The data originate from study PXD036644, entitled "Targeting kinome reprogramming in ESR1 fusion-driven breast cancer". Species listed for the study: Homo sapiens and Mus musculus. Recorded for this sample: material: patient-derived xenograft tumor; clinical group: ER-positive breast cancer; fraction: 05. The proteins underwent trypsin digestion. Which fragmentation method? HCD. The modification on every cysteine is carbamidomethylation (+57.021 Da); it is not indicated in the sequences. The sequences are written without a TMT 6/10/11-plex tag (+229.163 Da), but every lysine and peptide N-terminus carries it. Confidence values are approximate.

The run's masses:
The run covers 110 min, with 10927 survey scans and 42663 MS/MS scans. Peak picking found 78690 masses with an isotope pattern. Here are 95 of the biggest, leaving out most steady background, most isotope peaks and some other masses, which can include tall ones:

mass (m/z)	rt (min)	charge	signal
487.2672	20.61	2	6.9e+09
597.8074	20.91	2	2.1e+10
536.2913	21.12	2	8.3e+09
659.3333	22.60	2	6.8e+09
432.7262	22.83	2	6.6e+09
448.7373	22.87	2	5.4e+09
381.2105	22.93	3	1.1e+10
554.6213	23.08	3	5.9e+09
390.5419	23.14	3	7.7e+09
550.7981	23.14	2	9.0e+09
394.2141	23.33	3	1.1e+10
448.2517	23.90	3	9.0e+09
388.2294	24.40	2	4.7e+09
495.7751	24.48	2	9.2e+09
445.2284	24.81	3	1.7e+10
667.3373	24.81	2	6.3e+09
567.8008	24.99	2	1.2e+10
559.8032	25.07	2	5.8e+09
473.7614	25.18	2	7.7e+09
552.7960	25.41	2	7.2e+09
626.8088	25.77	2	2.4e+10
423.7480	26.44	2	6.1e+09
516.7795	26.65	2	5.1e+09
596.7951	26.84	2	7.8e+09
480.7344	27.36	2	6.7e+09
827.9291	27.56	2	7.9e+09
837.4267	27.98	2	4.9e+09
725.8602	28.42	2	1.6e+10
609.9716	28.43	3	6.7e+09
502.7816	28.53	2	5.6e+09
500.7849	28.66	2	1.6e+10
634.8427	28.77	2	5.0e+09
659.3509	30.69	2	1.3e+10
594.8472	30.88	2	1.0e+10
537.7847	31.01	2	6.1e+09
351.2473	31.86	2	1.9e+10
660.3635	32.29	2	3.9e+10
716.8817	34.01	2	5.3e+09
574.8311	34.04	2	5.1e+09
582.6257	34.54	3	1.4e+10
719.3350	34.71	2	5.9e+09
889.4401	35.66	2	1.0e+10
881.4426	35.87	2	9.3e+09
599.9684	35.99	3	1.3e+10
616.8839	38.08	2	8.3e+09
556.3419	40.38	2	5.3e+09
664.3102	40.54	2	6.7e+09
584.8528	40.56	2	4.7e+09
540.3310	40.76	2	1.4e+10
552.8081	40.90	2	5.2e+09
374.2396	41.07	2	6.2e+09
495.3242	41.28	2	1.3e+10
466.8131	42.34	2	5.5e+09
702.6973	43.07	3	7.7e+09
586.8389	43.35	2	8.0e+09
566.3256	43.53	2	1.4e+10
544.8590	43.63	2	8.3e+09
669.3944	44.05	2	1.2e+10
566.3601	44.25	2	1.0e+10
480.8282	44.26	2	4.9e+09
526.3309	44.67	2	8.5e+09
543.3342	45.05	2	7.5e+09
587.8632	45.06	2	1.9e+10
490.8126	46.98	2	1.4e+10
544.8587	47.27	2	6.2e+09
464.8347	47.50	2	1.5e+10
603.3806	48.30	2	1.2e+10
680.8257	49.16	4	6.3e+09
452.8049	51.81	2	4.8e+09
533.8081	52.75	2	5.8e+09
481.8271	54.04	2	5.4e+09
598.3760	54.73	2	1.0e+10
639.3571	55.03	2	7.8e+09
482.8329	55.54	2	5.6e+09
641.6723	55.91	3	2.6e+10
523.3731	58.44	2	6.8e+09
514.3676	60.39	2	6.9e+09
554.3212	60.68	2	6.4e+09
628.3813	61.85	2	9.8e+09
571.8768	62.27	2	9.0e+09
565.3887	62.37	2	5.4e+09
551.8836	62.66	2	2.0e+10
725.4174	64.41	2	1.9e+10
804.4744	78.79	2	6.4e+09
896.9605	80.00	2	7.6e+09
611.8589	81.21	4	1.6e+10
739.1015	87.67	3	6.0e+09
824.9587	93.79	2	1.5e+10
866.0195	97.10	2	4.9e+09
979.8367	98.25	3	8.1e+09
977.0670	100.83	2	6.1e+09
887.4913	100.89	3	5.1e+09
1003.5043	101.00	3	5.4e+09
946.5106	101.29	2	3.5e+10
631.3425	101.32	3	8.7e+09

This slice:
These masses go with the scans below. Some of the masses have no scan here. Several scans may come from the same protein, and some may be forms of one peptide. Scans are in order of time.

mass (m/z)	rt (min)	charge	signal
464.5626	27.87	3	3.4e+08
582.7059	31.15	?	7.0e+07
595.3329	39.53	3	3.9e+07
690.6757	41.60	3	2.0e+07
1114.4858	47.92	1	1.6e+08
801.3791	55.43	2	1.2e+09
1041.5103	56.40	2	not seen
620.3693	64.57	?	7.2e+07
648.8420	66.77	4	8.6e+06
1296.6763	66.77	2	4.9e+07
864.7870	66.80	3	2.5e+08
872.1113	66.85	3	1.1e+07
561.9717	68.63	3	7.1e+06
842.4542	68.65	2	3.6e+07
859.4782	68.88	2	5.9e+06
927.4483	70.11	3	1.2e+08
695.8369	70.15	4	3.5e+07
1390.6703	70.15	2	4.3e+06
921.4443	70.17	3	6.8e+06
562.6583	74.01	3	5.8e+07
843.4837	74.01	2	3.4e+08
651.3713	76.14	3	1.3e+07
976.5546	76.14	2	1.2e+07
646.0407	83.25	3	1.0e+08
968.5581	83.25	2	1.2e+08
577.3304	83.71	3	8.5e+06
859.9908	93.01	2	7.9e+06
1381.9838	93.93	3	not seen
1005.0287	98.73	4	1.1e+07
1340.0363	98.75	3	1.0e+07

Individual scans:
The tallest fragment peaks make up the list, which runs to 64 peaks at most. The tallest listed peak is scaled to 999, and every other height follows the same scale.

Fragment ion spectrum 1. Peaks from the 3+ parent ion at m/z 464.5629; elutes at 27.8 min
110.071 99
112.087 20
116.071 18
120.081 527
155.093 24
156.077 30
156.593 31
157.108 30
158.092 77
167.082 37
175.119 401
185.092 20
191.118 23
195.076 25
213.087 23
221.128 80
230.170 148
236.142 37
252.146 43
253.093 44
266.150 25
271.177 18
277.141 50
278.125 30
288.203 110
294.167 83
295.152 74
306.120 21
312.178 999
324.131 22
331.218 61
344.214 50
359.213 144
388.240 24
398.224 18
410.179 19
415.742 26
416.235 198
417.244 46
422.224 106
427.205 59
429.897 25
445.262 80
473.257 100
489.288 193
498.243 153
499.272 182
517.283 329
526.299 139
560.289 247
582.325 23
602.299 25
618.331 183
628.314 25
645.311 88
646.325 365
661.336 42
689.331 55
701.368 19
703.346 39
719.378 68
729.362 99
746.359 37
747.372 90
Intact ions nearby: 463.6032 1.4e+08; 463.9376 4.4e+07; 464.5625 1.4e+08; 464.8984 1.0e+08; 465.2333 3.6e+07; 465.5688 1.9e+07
Interpreted peaks:
y1 +R 175.12
y2 +H 312.18
y2^2+ 156.59
y3 +D 427.21
y4 +A 498.24
y5 +F 645.31
y6 +T 746.36
b1 +E 359.21
b2 +G 416.24
b3 +T 517.28
b4 +E 646.33
b5 +T 747.37
y1-18 157.11
y1-17 158.09
y2-18 294.17
y2-17 295.15
y3-17 410.18
b2-18 398.22
b3-18 499.27
b4-18 628.31
b5-18 729.36
a1 331.22
a2 388.24
a3 489.29
a4 618.33
a5 719.38
internal DH 253.09
internal ADH 324.13
imm. H 110.07
imm. R-17 112.09
imm. F 120.08
whole tag 230.17
Peptide candidates:
  EGTETFADHR (confident, 99%)
From: Talin-1 (TLN1, Q9Y490)

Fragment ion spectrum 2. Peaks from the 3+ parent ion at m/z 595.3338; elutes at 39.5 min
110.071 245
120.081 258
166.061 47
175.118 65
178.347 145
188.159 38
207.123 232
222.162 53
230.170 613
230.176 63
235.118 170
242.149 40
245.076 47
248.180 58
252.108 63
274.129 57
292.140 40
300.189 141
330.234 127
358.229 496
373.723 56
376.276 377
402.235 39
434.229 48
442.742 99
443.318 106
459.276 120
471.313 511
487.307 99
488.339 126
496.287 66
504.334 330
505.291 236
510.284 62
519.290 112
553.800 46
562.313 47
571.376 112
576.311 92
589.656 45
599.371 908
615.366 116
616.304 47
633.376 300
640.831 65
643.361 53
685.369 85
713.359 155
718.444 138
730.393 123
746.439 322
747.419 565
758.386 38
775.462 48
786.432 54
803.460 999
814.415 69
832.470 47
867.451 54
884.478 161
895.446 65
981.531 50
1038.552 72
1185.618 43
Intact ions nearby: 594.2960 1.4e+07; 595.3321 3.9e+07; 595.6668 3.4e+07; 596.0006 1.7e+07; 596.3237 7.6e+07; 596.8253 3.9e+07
Interpreted peaks:
y1 +K 376.28
y2 +Q 504.33
y3 +E 633.38
y4 +N 747.42
y5 +H 884.48
y5^2+ 442.74
y6 +P 981.53
y7 +G 1038.55
y8 +F 1185.62
b1 +Q 358.23
b2 +I 471.31
b3 +Q 599.37
b4 +F 746.44
b5 +G 803.46
b7^2+ +PH 519.29
b8^2+ +N 576.31
b9^2+ +E 640.83
y2-17 487.31
y3-18 615.37
y4-17 730.39
y5-17 867.45
y5-17^2+ 434.23
b5-17 786.43
b7-18^2+ 510.28
a1 330.23
a2 443.32
a3 571.38
a4 718.44
a5 775.46
prec-17^3+ 589.66
internal PH-28 207.12
internal PH 235.12
internal IQ 242.15
internal HN 252.11
internal GPH 292.14
imm. H 110.07
imm. F 120.08
whole tag 230.17
Peptide candidates:
  QIQFGPHNEQK (confident, 99%)
From: Talin-1 (TLN1, Q9Y490)

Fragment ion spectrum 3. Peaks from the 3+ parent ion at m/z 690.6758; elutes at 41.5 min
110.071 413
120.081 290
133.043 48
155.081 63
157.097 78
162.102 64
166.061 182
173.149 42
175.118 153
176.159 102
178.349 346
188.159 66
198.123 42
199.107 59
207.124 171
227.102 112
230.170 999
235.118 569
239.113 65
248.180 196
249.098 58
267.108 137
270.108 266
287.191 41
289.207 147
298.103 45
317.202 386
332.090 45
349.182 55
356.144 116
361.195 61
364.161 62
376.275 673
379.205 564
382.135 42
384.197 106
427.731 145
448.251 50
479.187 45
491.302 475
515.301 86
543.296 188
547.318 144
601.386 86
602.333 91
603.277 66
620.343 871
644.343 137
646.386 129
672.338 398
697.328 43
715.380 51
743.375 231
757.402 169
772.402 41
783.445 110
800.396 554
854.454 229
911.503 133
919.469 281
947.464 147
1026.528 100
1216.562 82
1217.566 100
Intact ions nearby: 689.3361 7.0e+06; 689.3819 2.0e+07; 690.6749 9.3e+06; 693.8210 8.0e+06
Interpreted peaks:
y1 +K 376.28
y2 +D 491.30
y3 +E 620.34
y4 +H 757.40
y4^2+ 379.21
y5 +P 854.45
y5^2+ 427.73
b1 +S 317.20
b3 +PE 543.30
b4 +E 672.34
b5 +A 743.38
b6 +G 800.40
b7 +F 947.46
b10 +PGD 1216.56
y3-18 602.33
a1 289.21
a3 515.30
a4 644.34
a5 715.38
a6 772.40
a7 919.47
internal PG 155.08
internal PE-28 199.11
internal PH-28 207.12
internal PE 227.10
internal PH 235.12
internal HE-28 239.11
internal HE-18 249.10
internal HE 267.11
internal PGD 270.11
internal PEE 356.14
internal PHE 364.16
internal HED 382.14
internal DPHE 479.19
imm. H 110.07
imm. F 120.08
whole tag 230.17
b10 13C 1217.57
Peptide candidates:
  SPEEAGFPGDPHEDK (confident, 99%)
From: Proline-rich protein 15 (PRR15, Q8IV56)

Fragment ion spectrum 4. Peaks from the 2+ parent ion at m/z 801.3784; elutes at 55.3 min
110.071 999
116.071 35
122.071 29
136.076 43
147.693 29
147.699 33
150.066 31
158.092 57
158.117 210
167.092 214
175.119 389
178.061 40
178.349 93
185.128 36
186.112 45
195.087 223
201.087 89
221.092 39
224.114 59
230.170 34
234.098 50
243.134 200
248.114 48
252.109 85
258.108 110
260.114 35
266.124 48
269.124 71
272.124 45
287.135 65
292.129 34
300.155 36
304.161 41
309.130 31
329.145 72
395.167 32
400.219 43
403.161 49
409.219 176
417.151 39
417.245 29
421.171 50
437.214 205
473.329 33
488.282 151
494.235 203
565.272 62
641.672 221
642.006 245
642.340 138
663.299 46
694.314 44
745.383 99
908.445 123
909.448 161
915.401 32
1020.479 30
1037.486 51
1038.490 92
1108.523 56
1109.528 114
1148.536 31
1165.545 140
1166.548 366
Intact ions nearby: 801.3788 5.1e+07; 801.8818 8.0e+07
Interpreted peaks: -
Peptide candidates: unidentified

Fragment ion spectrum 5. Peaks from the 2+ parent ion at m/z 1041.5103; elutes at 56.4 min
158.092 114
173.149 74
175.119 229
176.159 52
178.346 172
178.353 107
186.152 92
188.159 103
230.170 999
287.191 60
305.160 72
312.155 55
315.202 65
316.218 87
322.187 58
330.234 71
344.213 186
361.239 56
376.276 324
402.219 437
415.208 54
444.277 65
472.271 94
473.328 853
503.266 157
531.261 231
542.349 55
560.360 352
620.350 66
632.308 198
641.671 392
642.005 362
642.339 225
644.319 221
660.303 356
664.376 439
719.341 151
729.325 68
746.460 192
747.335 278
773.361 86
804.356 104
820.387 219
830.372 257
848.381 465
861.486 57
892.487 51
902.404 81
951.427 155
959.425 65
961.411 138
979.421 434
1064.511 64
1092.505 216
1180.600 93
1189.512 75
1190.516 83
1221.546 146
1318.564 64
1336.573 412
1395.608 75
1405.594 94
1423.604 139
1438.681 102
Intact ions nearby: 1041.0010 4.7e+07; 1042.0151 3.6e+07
Interpreted peaks:
y1 +K 376.28
y2 +P 473.33
y3 +S 560.36
y5 +SV 746.46
y6 +D 861.49
b1 +G 287.19
b2 +D 402.22
b3 +E 531.26
b4 +E 660.30
b5 +S 747.34
b6 +T 848.38
b7 +M 979.42
b8 +L 1092.51
b9 +E 1221.55
b10 +D 1336.57
b11 +S 1423.60
y3-18 542.35
b5-18 729.33
b6-18 830.37
b7-18 961.41
b10-18 1318.56
b11-18 1405.59
a3 503.27
a4 632.31
a5 719.34
a6 820.39
a7 951.43
a8 1064.51
a11 1395.61
whole tag 230.17
Peptide candidates:
  GDEESTMLEDSVSPK (probable, 90%)
From: Talin-1 (TLN1, Q9Y490)

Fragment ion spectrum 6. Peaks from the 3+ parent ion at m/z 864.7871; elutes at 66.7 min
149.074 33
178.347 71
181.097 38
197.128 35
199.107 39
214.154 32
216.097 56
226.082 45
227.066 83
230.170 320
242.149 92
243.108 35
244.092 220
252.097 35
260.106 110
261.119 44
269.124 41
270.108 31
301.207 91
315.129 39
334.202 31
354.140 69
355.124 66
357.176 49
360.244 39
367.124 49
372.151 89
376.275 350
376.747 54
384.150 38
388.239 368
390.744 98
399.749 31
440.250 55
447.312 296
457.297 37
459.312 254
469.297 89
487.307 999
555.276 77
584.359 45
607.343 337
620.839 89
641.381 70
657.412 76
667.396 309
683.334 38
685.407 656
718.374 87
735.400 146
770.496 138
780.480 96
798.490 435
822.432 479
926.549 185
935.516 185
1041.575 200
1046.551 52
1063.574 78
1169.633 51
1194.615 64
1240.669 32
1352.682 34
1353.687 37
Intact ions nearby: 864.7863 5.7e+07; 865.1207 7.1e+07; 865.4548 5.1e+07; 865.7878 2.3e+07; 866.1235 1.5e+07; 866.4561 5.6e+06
Interpreted peaks:
y1 +K 376.28
y2 +A 447.31
y3 +C 607.34
y4 +Q 735.40
y5 +S 822.43
y6 +L 935.52
y7 +Q 1063.57
y8 +M 1194.62
y10 +SA 1352.68
b1 +A 301.21
b2 +S 388.24
b3 +V 487.31
b4 +P 584.36
b5 +T 685.41
b6 +I 798.49
b7 +Q 926.55
b8 +D 1041.58
b9 +Q 1169.63
b10 +A 1240.67
y4-17 718.37
y7-17 1046.55
b3-18 469.30
b5-18 667.40
b6-18 780.48
a2 360.24
a3 459.31
a5 657.41
a6 770.50
internal PT-18 181.10
internal VP 197.13
internal PT 199.11
internal IQ-28 214.15
internal SQ 216.10
internal IQ 242.15
internal QD 244.09
internal MQ 260.11
internal DQA 315.13
internal IQD 357.18
internal QDQ 372.15
internal PTIQ 440.25
internal PTIQD 555.28
internal PTIQDQ 683.33
whole tag 230.17
y10 13C 1353.69
Peptide candidates:
  ASVPTIQDQASAMQLSQCAK (confident, 99%)
From: Talin-1 (TLN1, Q9Y490)

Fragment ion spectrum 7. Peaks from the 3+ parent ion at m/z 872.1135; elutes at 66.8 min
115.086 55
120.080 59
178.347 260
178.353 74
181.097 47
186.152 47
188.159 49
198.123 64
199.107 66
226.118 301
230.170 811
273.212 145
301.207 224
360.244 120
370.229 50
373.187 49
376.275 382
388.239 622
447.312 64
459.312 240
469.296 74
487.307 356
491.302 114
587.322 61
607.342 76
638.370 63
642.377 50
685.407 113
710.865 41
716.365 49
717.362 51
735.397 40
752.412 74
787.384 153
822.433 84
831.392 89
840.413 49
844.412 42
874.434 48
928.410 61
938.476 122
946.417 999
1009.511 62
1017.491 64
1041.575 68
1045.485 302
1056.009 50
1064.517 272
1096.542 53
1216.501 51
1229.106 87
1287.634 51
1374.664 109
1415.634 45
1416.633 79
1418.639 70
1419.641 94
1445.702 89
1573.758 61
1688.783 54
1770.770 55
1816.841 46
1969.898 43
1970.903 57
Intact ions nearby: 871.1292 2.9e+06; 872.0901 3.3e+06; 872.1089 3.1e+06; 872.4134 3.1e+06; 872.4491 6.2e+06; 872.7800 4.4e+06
Interpreted peaks: -
Peptide candidates: unidentified

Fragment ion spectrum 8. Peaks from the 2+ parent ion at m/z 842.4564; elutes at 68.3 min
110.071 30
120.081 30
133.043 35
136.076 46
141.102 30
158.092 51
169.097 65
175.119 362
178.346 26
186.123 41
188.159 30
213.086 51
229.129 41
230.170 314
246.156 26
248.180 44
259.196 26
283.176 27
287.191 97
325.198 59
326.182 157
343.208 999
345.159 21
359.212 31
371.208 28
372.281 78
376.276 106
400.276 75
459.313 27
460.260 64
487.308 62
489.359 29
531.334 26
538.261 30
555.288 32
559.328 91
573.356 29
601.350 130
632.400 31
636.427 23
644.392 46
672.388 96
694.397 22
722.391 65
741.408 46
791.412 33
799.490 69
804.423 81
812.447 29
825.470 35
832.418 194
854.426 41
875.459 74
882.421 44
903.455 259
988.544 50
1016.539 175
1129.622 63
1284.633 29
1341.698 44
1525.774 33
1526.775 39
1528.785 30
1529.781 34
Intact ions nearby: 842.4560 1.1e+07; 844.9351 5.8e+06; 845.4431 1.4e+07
Interpreted peaks:
y1 +R 175.12
y2 +A 246.16
y3 +P 343.21
y5 +PD 555.29
y12 1284.63
b1 +G 287.19
b2 +L 400.28
b3 +S 487.31
b4 +N 601.35
b5 +A 672.39
b6 +C 832.42
b7 +A 903.46
b8 +L 1016.54
b9 +L 1129.62
b11 +PD 1341.70
y1-17 158.09
y2-17 229.13
y3-18 325.20
y3-17 326.18
y5-17 538.26
a1 259.20
a2 372.28
a3 459.31
a4 573.36
a5 644.39
a6 804.42
a7 875.46
a8 988.54
internal PA-28 141.10
internal PA 169.10
internal PD 213.09
internal CAL 345.16
imm. C(cam) 133.04
whole tag 230.17
Peptide candidates:
  GLSNACALLPDPAR (confident, 99%)
From: Prosaposin (Psap, Q61207, Mus musculus)

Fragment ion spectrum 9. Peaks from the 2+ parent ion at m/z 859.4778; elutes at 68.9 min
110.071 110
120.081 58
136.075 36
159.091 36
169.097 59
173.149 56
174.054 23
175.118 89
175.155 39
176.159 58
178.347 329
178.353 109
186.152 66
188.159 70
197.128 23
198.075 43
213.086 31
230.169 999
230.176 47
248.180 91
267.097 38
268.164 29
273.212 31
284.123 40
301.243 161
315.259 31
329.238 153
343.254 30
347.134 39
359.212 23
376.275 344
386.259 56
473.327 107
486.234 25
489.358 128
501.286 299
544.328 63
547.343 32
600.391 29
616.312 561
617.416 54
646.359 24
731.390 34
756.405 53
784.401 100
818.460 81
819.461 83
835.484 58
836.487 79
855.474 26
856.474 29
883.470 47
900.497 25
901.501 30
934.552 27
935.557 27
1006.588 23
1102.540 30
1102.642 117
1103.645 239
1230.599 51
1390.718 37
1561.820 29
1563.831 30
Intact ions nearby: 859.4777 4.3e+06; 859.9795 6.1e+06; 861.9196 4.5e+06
Interpreted peaks:
y1 +K 376.28
y2 +L 489.36
y3 +Q 617.42
y4 +W(diox) 835.48
y5 +V 934.55
y7 +PA 1102.64
b1 +V 329.24
b2 +G 386.26
b3 +D 501.29
b4 +D 616.31
b6 +PA 784.40
b7 +V 883.47
y3-17 600.39
y4-17 818.46
a1 301.24
a6 756.41
a7 855.47
internal PAV 268.16
internal DPA 284.12
internal PAVW(diox) 486.23
imm. W 159.09
whole tag 230.17
y4-17 13C 819.46
y5 13C 935.56
Peptide candidates:
  VGDDPAVW(diox)QLK (probable, 90%)
From: Talin-1 (TLN1, Q9Y490)

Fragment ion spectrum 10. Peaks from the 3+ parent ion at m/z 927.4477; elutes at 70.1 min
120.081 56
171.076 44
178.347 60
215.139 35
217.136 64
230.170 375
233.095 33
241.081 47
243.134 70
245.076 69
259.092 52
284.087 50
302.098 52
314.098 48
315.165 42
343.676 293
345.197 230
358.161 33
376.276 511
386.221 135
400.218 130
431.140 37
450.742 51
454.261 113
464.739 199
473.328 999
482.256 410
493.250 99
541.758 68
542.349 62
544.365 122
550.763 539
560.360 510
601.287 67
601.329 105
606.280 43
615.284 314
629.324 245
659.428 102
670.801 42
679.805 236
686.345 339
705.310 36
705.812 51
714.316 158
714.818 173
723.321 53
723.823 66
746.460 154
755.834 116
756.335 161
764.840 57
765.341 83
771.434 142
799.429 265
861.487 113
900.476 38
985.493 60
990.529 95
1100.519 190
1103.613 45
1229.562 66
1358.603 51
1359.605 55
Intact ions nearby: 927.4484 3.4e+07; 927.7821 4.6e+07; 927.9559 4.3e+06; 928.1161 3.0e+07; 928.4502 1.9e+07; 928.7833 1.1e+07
Compared with scan 5, this peptide measures about 698.32 Da heavier. The peaks in common include that scan's y1, y2, y3, y5 and y6. Moved by the same mass: scan 5's b1 to 985.49 (b7 here), b2 to 1100.52 (b8 here), b3 to 1229.56 (b9 here), b4 to 1358.60 (b10 here).
Interpreted peaks:
y1 +K 376.28
y2 +P 473.33
y3 +S 560.36
y4 +V 659.43
y5 +S 746.46
y6 +D 861.49
y7 +E 990.53
y8 +L 1103.61
b1 +D 345.20
b2 +H 482.26
b3 +F 629.32
b3^2+ 315.17
b4 +G 686.35
b4^2+ 343.68
b5 +L 799.43
b5^2+ 400.22
b6^2+ +E 464.74
b7 +G 985.49
b7^2+ 493.25
b8 +D 1100.52
b8^2+ 550.76
b9 +E 1229.56
b9^2+ 615.28
b10 +E 1358.60
b10^2+ 679.81
b11^2+ +S 723.32
y3-18 542.35
b8-18^2+ 541.76
b9-18^2+ 606.28
b10-18^2+ 670.80
b11-18^2+ 714.32
b12-18^2+ 764.84
a2 454.26
a3 601.33
a5 771.43
internal LE-28 215.14
internal TM 233.10
internal EE-18 241.08
internal LE 243.13
internal DE 245.08
internal EE 259.09
internal EGD-18 284.09
internal EGD 302.10
internal LED 358.16
internal EGDE 431.14
imm. F 120.08
whole tag 230.17
b11-18^2+ 13C 714.82
b11^2+ 13C 723.82
b12-18^2+ 13C 765.34
b10 13C 1359.61
Peptide candidates:
  DHFGLEGDEESTMLEDSVSPK (confident, 99%)
From: Talin-1 (TLN1, Q9Y490)

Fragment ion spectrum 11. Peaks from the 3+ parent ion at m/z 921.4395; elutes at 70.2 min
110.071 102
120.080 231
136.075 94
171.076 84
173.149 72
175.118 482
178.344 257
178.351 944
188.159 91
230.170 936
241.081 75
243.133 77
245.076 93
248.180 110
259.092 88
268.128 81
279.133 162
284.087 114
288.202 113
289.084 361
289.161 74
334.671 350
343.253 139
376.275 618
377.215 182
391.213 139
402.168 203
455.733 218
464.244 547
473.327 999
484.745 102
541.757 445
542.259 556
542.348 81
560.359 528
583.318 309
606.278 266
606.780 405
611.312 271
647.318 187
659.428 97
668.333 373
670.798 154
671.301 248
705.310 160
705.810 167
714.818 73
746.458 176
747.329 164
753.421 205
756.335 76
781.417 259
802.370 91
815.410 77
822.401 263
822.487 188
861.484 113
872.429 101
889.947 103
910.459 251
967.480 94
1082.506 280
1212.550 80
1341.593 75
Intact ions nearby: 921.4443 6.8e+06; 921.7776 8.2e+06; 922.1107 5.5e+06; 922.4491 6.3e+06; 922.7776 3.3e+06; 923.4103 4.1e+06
Compared with scan 10, the neutral mass is about 18.02 Da lighter. The peaks in common include scan 10's y1, y2, y3, y4, y5 and y6. Shifted by that mass, divided by the ion's charge: that scan's b3 to 611.31, b4 to 668.33, b4^2+ to 334.67, b5 to 781.42, b5^2+ to 391.21.
Interpreted peaks:
y1 +K 376.28
y2 +P 473.33
y3 +S 560.36
y4 +V 659.43
y5 +S 746.46
y6 +D 861.48
b2 +D(-h2o)H 464.24
b3 +F 611.31
b4 +G 668.33
b4^2+ 334.67
b5 +L 781.42
b5^2+ 391.21
b6 +E 910.46
b6^2+ 455.73
b7 +G 967.48
b8 +D 1082.51
b8^2+ 541.76
b9^2+ +E 606.28
b10^2+ +E 670.80
y3-18 542.35
b11-18^2+ 705.31
a3 583.32
a5 753.42
internal EE-18 241.08
internal LE 243.13
internal DE 245.08
internal EE 259.09
imm. H 110.07
imm. F 120.08
whole tag 230.17
b8^2+ 13C 542.26
b10^2+ 13C 671.30
b11-18^2+ 13C 705.81
Peptide candidates:
  D(-h2o)HFGLEGDEESTMLEDSVSPK (probable, 90%)
From: Talin-1 (TLN1, Q9Y490)

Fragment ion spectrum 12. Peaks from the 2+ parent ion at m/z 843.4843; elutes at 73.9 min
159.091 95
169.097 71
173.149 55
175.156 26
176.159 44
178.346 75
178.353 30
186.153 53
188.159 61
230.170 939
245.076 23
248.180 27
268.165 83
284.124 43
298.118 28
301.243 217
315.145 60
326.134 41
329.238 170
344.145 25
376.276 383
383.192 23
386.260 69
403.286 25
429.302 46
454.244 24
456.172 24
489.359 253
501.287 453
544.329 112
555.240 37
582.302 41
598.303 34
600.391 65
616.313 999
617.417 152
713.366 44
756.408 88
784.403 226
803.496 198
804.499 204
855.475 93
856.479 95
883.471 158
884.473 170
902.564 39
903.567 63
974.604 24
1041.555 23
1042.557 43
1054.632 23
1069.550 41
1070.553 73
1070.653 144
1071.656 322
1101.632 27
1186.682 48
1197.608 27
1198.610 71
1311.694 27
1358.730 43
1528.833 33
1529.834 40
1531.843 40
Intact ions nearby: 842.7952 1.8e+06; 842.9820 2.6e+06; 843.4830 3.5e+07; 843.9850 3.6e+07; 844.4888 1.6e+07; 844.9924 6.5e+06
Against scan 9, this peptide measures about 31.99 Da lighter. Shared peaks include scan 9's b2, b3, b4, b6, b7, y1, y2 and y3. Shifted by that mass: scan 9's y4 to 803.50, y5 to 902.56, y7 to 1070.65.
Interpreted peaks:
y1 +K 376.28
y2 +L 489.36
y3 +Q 617.42
y4 +W 803.50
y5 +V 902.56
y7 +PA 1070.65
b1 +V 329.24
b2 +G 386.26
b3 +D 501.29
b4 +D 616.31
b5 +P 713.37
b6 +A 784.40
b7 +V 883.47
b8 +W 1069.55
b9 +Q 1197.61
y3-17 600.39
b4-18 598.30
a1 301.24
a6 756.41
a7 855.48
a8 1041.56
internal PA 169.10
internal PAV 268.17
internal DPA 284.12
internal WQ 315.15
internal DPAV 383.19
internal PAVW 454.24
internal PAVWQ 582.30
imm. W 159.09
whole tag 230.17
y4 13C 804.50
a7 13C 856.48
b7 13C 884.47
Peptide candidates:
  VGDDPAVWQLK (confident, 99%)
From: Talin-1 (TLN1, Q9Y490)

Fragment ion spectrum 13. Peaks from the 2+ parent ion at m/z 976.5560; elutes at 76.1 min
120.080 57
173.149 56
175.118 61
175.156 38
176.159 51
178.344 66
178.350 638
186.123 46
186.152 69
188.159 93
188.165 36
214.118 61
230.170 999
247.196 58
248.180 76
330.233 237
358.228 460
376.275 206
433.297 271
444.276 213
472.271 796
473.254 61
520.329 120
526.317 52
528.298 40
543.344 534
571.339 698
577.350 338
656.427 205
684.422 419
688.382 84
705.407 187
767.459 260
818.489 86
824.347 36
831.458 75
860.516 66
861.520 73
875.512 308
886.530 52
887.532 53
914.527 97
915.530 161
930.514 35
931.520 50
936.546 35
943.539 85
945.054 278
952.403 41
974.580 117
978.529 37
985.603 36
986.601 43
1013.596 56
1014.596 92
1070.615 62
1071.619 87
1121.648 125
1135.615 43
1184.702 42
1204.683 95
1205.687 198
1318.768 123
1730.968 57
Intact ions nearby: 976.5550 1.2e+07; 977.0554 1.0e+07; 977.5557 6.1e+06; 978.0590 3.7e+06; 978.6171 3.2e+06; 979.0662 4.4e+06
Interpreted peaks:
y1 +K 376.28
y2 +G 433.30
y3 +S 520.33
y4 +G 577.35
y5 +Q 705.41
y6 +L 818.49
y7 +G 875.51
y8 +V 974.58
y9 +F 1121.65
b1 +Q 358.23
b2 +N 472.27
b3 +V 571.34
b4 +I 684.42
b5 +M(ox) 831.46
b6 +F 978.53
y5-17 688.38
y10-64 1204.68
b5-64 767.46
b6-64 914.53
b7-64 1013.60
b8-64 1070.62
a1 330.23
a2 444.28
a3 543.34
a4 656.43
internal NV-28 186.12
internal NV 214.12
imm. F 120.08
whole tag 230.17
Peptide candidates:
  QNVIM(ox)FVGLQGSGK (confident, 99%)
From: Signal recognition particle subunit SRP54 (SRP54, P61011)

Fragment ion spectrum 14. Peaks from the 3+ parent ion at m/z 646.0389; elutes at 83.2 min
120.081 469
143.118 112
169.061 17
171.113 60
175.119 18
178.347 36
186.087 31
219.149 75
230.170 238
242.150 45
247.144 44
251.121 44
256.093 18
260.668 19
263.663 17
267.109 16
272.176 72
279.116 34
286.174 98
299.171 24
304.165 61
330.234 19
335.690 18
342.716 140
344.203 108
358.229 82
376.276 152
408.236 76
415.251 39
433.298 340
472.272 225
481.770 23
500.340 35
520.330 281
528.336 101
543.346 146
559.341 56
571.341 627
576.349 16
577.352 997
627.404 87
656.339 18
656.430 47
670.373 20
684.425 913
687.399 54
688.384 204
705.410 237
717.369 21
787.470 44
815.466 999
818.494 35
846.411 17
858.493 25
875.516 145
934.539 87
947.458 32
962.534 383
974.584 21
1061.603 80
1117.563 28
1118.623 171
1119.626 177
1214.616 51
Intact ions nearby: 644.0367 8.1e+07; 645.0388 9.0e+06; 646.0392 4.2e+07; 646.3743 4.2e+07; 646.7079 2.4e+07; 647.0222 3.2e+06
Compared with scan 13, this peptide measures about 16.00 Da lighter. Shared peaks include that scan's y1, y2, y3, y4, y5, y6, y7 and y8. Moved by the same mass: scan 13's b5 to 815.47, b6 to 962.53.
Interpreted peaks:
y1 +K 376.28
y2 +G 433.30
y3 +S 520.33
y3^2+ 260.67
y4 +G 577.35
y5 +Q 705.41
y6 +L 818.49
y7 +G 875.52
y8 +V 974.58
b1 +Q 358.23
b2 +N 472.27
b3 +V 571.34
b4 +I 684.43
b5 +M 815.47
b6 +F 962.53
b7 +V 1061.60
b8 +G 1118.62
y4-18 559.34
y5-18 687.40
y5-17 688.38
y5-18^2+ 344.20
y7-17 858.49
a1 330.23
a3 543.35
a4 656.43
a5 787.47
a6 934.54
internal GL-28 143.12
internal GL 171.11
internal QG 186.09
internal FV-28 219.15
internal LQ 242.15
internal FV 247.14
internal MF-28 251.12
internal MF 279.12
internal GLQ 299.17
internal FVG 304.17
imm. F 120.08
whole tag 230.17
b8 13C 1119.63
Peptide candidates:
  QNVIMFVGLQGSGK (confident, 99%)
From: Signal recognition particle subunit SRP54 (SRP54, P61011)

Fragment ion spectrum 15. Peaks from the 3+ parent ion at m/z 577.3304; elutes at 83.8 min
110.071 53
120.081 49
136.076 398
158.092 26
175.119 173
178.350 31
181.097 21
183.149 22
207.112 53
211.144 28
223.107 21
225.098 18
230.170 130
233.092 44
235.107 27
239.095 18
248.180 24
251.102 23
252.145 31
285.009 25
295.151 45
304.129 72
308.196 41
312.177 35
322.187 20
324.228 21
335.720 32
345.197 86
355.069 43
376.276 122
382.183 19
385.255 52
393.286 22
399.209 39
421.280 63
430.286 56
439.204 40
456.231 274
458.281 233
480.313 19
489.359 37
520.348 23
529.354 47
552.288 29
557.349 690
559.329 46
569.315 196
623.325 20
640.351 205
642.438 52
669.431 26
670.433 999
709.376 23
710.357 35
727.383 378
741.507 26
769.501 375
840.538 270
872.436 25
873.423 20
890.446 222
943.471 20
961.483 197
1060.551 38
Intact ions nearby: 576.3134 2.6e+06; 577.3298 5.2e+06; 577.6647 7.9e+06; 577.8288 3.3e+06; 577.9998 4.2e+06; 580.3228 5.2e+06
Interpreted peaks:
y1 +R 175.12
y2 +H 312.18
y3 +S 399.21
y4 +G 456.23
y5 +L 569.32
y6 +A 640.35
y7 +S 727.38
y8 +Y 890.45
y9 +A 961.48
y10 +V 1060.55
b1 +D 345.20
b2 +I 458.28
b3 +V 557.35
b4 +L 670.43
b5 +V 769.50
b6 +A 840.54
y1-17 158.09
y2-17 295.15
y3-17 382.18
y4-17 439.20
y5-17 552.29
y6-17 623.33
y7-18 709.38
y7-17 710.36
y8-18 872.44
y8-17 873.42
y9-18 943.47
a2 430.29
a3 529.35
a4 642.44
a5 741.51
internal AY-28 207.11
internal YS-28 223.11
internal SH 225.10
internal YS-18 233.09
internal AY 235.11
internal YS 251.10
imm. H 110.07
imm. Y 136.08
whole tag 230.17
Peptide candidates:
  DIVLVAYSALGSHR (confident, 99%)
From: Aldo-keto reductase family 1 member C1 (AKR1C1, Q04828) (or a close relative)

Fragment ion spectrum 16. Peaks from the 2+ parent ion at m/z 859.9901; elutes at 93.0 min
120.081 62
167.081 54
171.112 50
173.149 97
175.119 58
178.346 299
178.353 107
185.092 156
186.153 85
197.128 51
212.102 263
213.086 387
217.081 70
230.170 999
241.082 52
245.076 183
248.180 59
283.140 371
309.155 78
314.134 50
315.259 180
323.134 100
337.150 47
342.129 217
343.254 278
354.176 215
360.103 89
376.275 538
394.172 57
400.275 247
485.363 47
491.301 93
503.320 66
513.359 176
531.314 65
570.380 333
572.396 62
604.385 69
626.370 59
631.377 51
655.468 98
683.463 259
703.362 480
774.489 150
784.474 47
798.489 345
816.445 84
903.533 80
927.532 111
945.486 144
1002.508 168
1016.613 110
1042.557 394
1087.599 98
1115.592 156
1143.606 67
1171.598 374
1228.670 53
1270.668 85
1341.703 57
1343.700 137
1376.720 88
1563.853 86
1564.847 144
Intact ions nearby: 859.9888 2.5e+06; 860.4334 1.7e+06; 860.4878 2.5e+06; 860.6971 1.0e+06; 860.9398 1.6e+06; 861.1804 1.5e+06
Interpreted peaks:
y1 +K 376.28
y2 +D 491.30
y3 +I 604.39
y5 +GL 774.49
y6 +E 903.53
y7 +I 1016.61
y11 1376.72
b1 +L 343.25
b2 +G 400.28
b3 +M 531.31
b5 +GD 703.36
b6 +I 816.45
b7 +E 945.49
b8 +G 1002.51
b9 +L 1115.59
b10 +I 1228.67
b11 +D 1343.70
a1 315.26
a3 503.32
a9 1087.60
whole tag 230.17
Peptide candidates:
  LGMGDIEGLIDK (confident, 99%)
From: Signal recognition particle subunit SRP54 (SRP54, P61011)

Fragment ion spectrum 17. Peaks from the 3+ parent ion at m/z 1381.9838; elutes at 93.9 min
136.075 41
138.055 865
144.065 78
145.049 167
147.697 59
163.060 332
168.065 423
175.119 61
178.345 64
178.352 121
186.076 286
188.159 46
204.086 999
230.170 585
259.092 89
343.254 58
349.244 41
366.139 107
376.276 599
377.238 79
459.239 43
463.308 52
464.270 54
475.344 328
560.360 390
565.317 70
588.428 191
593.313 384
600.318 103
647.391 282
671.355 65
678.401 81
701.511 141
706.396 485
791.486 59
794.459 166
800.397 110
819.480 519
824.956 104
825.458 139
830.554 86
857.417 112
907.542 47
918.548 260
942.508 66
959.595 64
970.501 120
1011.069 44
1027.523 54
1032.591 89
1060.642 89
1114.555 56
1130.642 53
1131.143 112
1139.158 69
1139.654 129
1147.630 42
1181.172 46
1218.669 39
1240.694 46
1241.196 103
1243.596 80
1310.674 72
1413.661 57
Interpreted peaks:
y1 +K 376.28
y2 +V 475.34
y3 +L 588.43
y4 +L 701.51
y5 +E 830.55
y6 +E 959.60
y7 +T 1060.64
b1 +F 377.24
b2 +S 464.27
b3 +E 593.31
b4 +L 706.40
b5 +I 819.48
b6 +V 918.55
b7 +N 1032.59
a1 349.24
a3 565.32
a4 678.40
a5 791.49
HexNAc fragment 138.06
HexNAc fragment 144.07
HexNAc-2H2O 168.07
HexNAc-H2O 186.08
HexNAc 204.09
HexHexNAc 366.14
Y0^2+ 1139.16
Y1^2+ 1240.69
internal EE 259.09
whole tag 230.17
Y0^2+ 13C 1139.65
Y1^2+ 13C 1241.20
Peptide candidates:
  FSELIVNN(HexNAc2Hex9)ATEELLVK picked at isotope +2 (probable, 90%)
From: Prosaposin (Psap, Q61207, Mus musculus)

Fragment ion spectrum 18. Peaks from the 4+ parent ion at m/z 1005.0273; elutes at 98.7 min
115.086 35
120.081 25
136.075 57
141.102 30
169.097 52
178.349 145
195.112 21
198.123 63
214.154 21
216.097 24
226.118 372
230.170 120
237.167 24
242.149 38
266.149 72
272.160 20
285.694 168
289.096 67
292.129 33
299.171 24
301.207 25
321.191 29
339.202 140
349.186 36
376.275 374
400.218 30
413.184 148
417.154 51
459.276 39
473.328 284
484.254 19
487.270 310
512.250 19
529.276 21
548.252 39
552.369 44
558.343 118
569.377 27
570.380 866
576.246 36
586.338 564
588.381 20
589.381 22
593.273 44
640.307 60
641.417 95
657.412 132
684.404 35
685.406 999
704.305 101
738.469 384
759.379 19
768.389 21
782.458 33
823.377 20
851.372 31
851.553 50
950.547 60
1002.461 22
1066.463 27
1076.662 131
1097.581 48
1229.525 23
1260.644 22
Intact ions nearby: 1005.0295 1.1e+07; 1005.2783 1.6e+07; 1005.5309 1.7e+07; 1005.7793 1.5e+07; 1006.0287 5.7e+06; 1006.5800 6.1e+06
Interpreted peaks:
y1 +K 376.28
y2 +P 473.33
y2^2+ 237.17
y3 +P 570.38
y3^2+ 285.69
y4 +A 641.42
y5 +P 738.47
y6 +L 851.55
y8 +PQ 1076.66
b1 +A 301.21
b3 +GE 487.27
b4 +V 586.34
b5 +V 685.41
b6 +P 782.46
b8 +PA 950.55
b9 +M(ox) 1097.58
b10 +Y 1260.64
y3-18 552.37
a3 459.28
a4 558.34
a5 657.41
internal PA-28 141.10
internal PA 169.10
internal PP 195.11
internal PQ-28 198.12
internal LQ-28 214.15
internal SQ 216.10
internal PQ 226.12
internal LQ 242.15
internal PPA 266.15
internal TGL 272.16
internal CQ 289.10
internal YQ 292.13
internal GLQ 299.17
internal QIP 339.20
internal QTGL 400.22
internal PPAM(ox) 413.18
internal CQQ 417.15
internal PPAM(ox)Y 576.25
internal PPAM(ox)YQ 704.31
imm. F 120.08
imm. Y 136.08
whole tag 230.17
Peptide candidates:
  AGEVVPPAM(ox)YQFSQYVCQQTGLQIPQLPAPPK (probable, 90%)
From: MICOS complex subunit MIC13 (MICOS13, Q5XKP0)

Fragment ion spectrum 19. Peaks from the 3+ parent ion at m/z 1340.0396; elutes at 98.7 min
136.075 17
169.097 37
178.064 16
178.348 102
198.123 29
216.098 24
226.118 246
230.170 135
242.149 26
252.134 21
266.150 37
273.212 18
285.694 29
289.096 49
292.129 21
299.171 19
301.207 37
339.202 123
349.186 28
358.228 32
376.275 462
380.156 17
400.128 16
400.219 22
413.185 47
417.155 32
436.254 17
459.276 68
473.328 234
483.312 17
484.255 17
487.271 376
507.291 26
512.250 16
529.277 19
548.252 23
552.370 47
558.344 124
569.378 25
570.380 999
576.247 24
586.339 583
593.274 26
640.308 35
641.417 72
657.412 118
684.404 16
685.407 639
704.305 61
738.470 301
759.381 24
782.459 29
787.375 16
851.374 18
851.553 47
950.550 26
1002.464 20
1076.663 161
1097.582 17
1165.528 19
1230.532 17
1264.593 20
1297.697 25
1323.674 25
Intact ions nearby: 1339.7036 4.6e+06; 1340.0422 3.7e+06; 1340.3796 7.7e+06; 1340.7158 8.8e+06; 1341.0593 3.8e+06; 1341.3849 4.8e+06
Interpreted peaks:
y1 +K 376.28
y2 +P 473.33
y3 +P 570.38
y3^2+ 285.69
y4 +A 641.42
y5 +P 738.47
y6 +L 851.55
y8 +PQ 1076.66
b1 +A 301.21
b2 +G 358.23
b3 +E 487.27
b4 +V 586.34
b5 +V 685.41
b6 +P 782.46
b8 +PA 950.55
b9 +M(ox) 1097.58
y3-18 552.37
a1 273.21
a3 459.28
a4 558.34
a5 657.41
internal PA 169.10
internal PQ-28 198.12
internal SQ 216.10
internal PQ 226.12
internal LQ 242.15
internal PPA 266.15
internal CQ 289.10
internal YQ 292.13
internal GLQ 299.17
internal QIP 339.20
internal QTGL 400.22
internal PPAM(ox) 413.19
internal CQQ 417.16
internal PQLP 436.25
internal PQLPA 507.29
internal PPAM(ox)Y 576.25
internal PPAM(ox)YQ 704.31
imm. Y 136.08
whole tag 230.17
Peptide candidates:
  AGEVVPPAM(ox)YQFSQYVCQQTGLQIPQLPAPPK picked at isotope +1 (probable, 85%)
  something unlisted (unlikely, 15%)
From: MICOS complex subunit MIC13 (MICOS13, Q5XKP0)

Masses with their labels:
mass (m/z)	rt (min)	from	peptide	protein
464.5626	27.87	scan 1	EGTETFADHR	TLN1
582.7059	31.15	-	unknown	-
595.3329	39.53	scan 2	QIQFGPHNEQK	TLN1
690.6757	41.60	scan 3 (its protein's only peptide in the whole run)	SPEEAGFPGDPHEDK	PRR15 (rests on one peptide)
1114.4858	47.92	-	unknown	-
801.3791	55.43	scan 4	unknown	-
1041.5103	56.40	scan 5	GDEESTMLEDSVSPK	TLN1
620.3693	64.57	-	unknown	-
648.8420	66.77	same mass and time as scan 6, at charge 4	ASVPTIQDQASAMQLSQCAK	TLN1
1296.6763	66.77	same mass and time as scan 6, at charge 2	ASVPTIQDQASAMQLSQCAK	TLN1
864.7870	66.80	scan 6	ASVPTIQDQASAMQLSQCAK	TLN1
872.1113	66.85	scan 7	unknown	-
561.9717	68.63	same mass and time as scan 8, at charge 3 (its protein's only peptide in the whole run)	GLSNACALLPDPAR	Psap (rests on one peptide)
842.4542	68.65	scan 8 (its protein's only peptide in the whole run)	GLSNACALLPDPAR	Psap (rests on one peptide)
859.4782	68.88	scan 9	VGDDPAVW(diox)QLK	TLN1
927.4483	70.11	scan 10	DHFGLEGDEESTMLEDSVSPK	TLN1
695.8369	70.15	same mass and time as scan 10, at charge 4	DHFGLEGDEESTMLEDSVSPK	TLN1
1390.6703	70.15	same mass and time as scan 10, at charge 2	DHFGLEGDEESTMLEDSVSPK	TLN1
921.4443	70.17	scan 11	D(-h2o)HFGLEGDEESTMLEDSVSPK	TLN1
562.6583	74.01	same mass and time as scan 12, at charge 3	VGDDPAVWQLK	TLN1
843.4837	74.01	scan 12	VGDDPAVWQLK	TLN1
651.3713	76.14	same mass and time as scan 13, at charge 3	QNVIM(ox)FVGLQGSGK	SRP54
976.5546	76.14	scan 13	QNVIM(ox)FVGLQGSGK	SRP54
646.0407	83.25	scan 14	QNVIMFVGLQGSGK	SRP54
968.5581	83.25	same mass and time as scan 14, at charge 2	QNVIMFVGLQGSGK	SRP54
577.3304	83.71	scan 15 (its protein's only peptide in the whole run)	DIVLVAYSALGSHR	AKR1C1 (or a close relative) (rests on one peptide)
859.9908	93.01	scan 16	LGMGDIEGLIDK	SRP54
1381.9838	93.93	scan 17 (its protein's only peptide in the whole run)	FSELIVNN(HexNAc2Hex9)ATEELLVK picked at isotope +2	Psap (rests on one peptide)
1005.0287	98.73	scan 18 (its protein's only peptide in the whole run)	AGEVVPPAM(ox)YQFSQYVCQQTGLQIPQLPAPPK	MICOS13 (rests on one peptide)
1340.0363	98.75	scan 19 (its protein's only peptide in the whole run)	AGEVVPPAM(ox)YQFSQYVCQQTGLQIPQLPAPPK picked at isotope +1	MICOS13 (rests on one peptide)

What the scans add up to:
- Scans 1, 2, 5, 6, 9, 10, 11 and 12: 6 peptides of Talin-1 (TLN1, Q9Y490). These scans cover residues 244-254, 407-427, 1006-1025, 2007-2016 and 2105-2115 of its 2541 residues.
- Scans 8 and 17: 2 peptides of Prosaposin (Psap, Q61207, Mus musculus). These scans cover residues 327-356 of its 557 residues.
- Scans 13, 14 and 16: 2 peptides of Signal recognition particle subunit SRP54 (SRP54, P61011). These scans cover residues 101-114 and 295-306 of its 504 residues.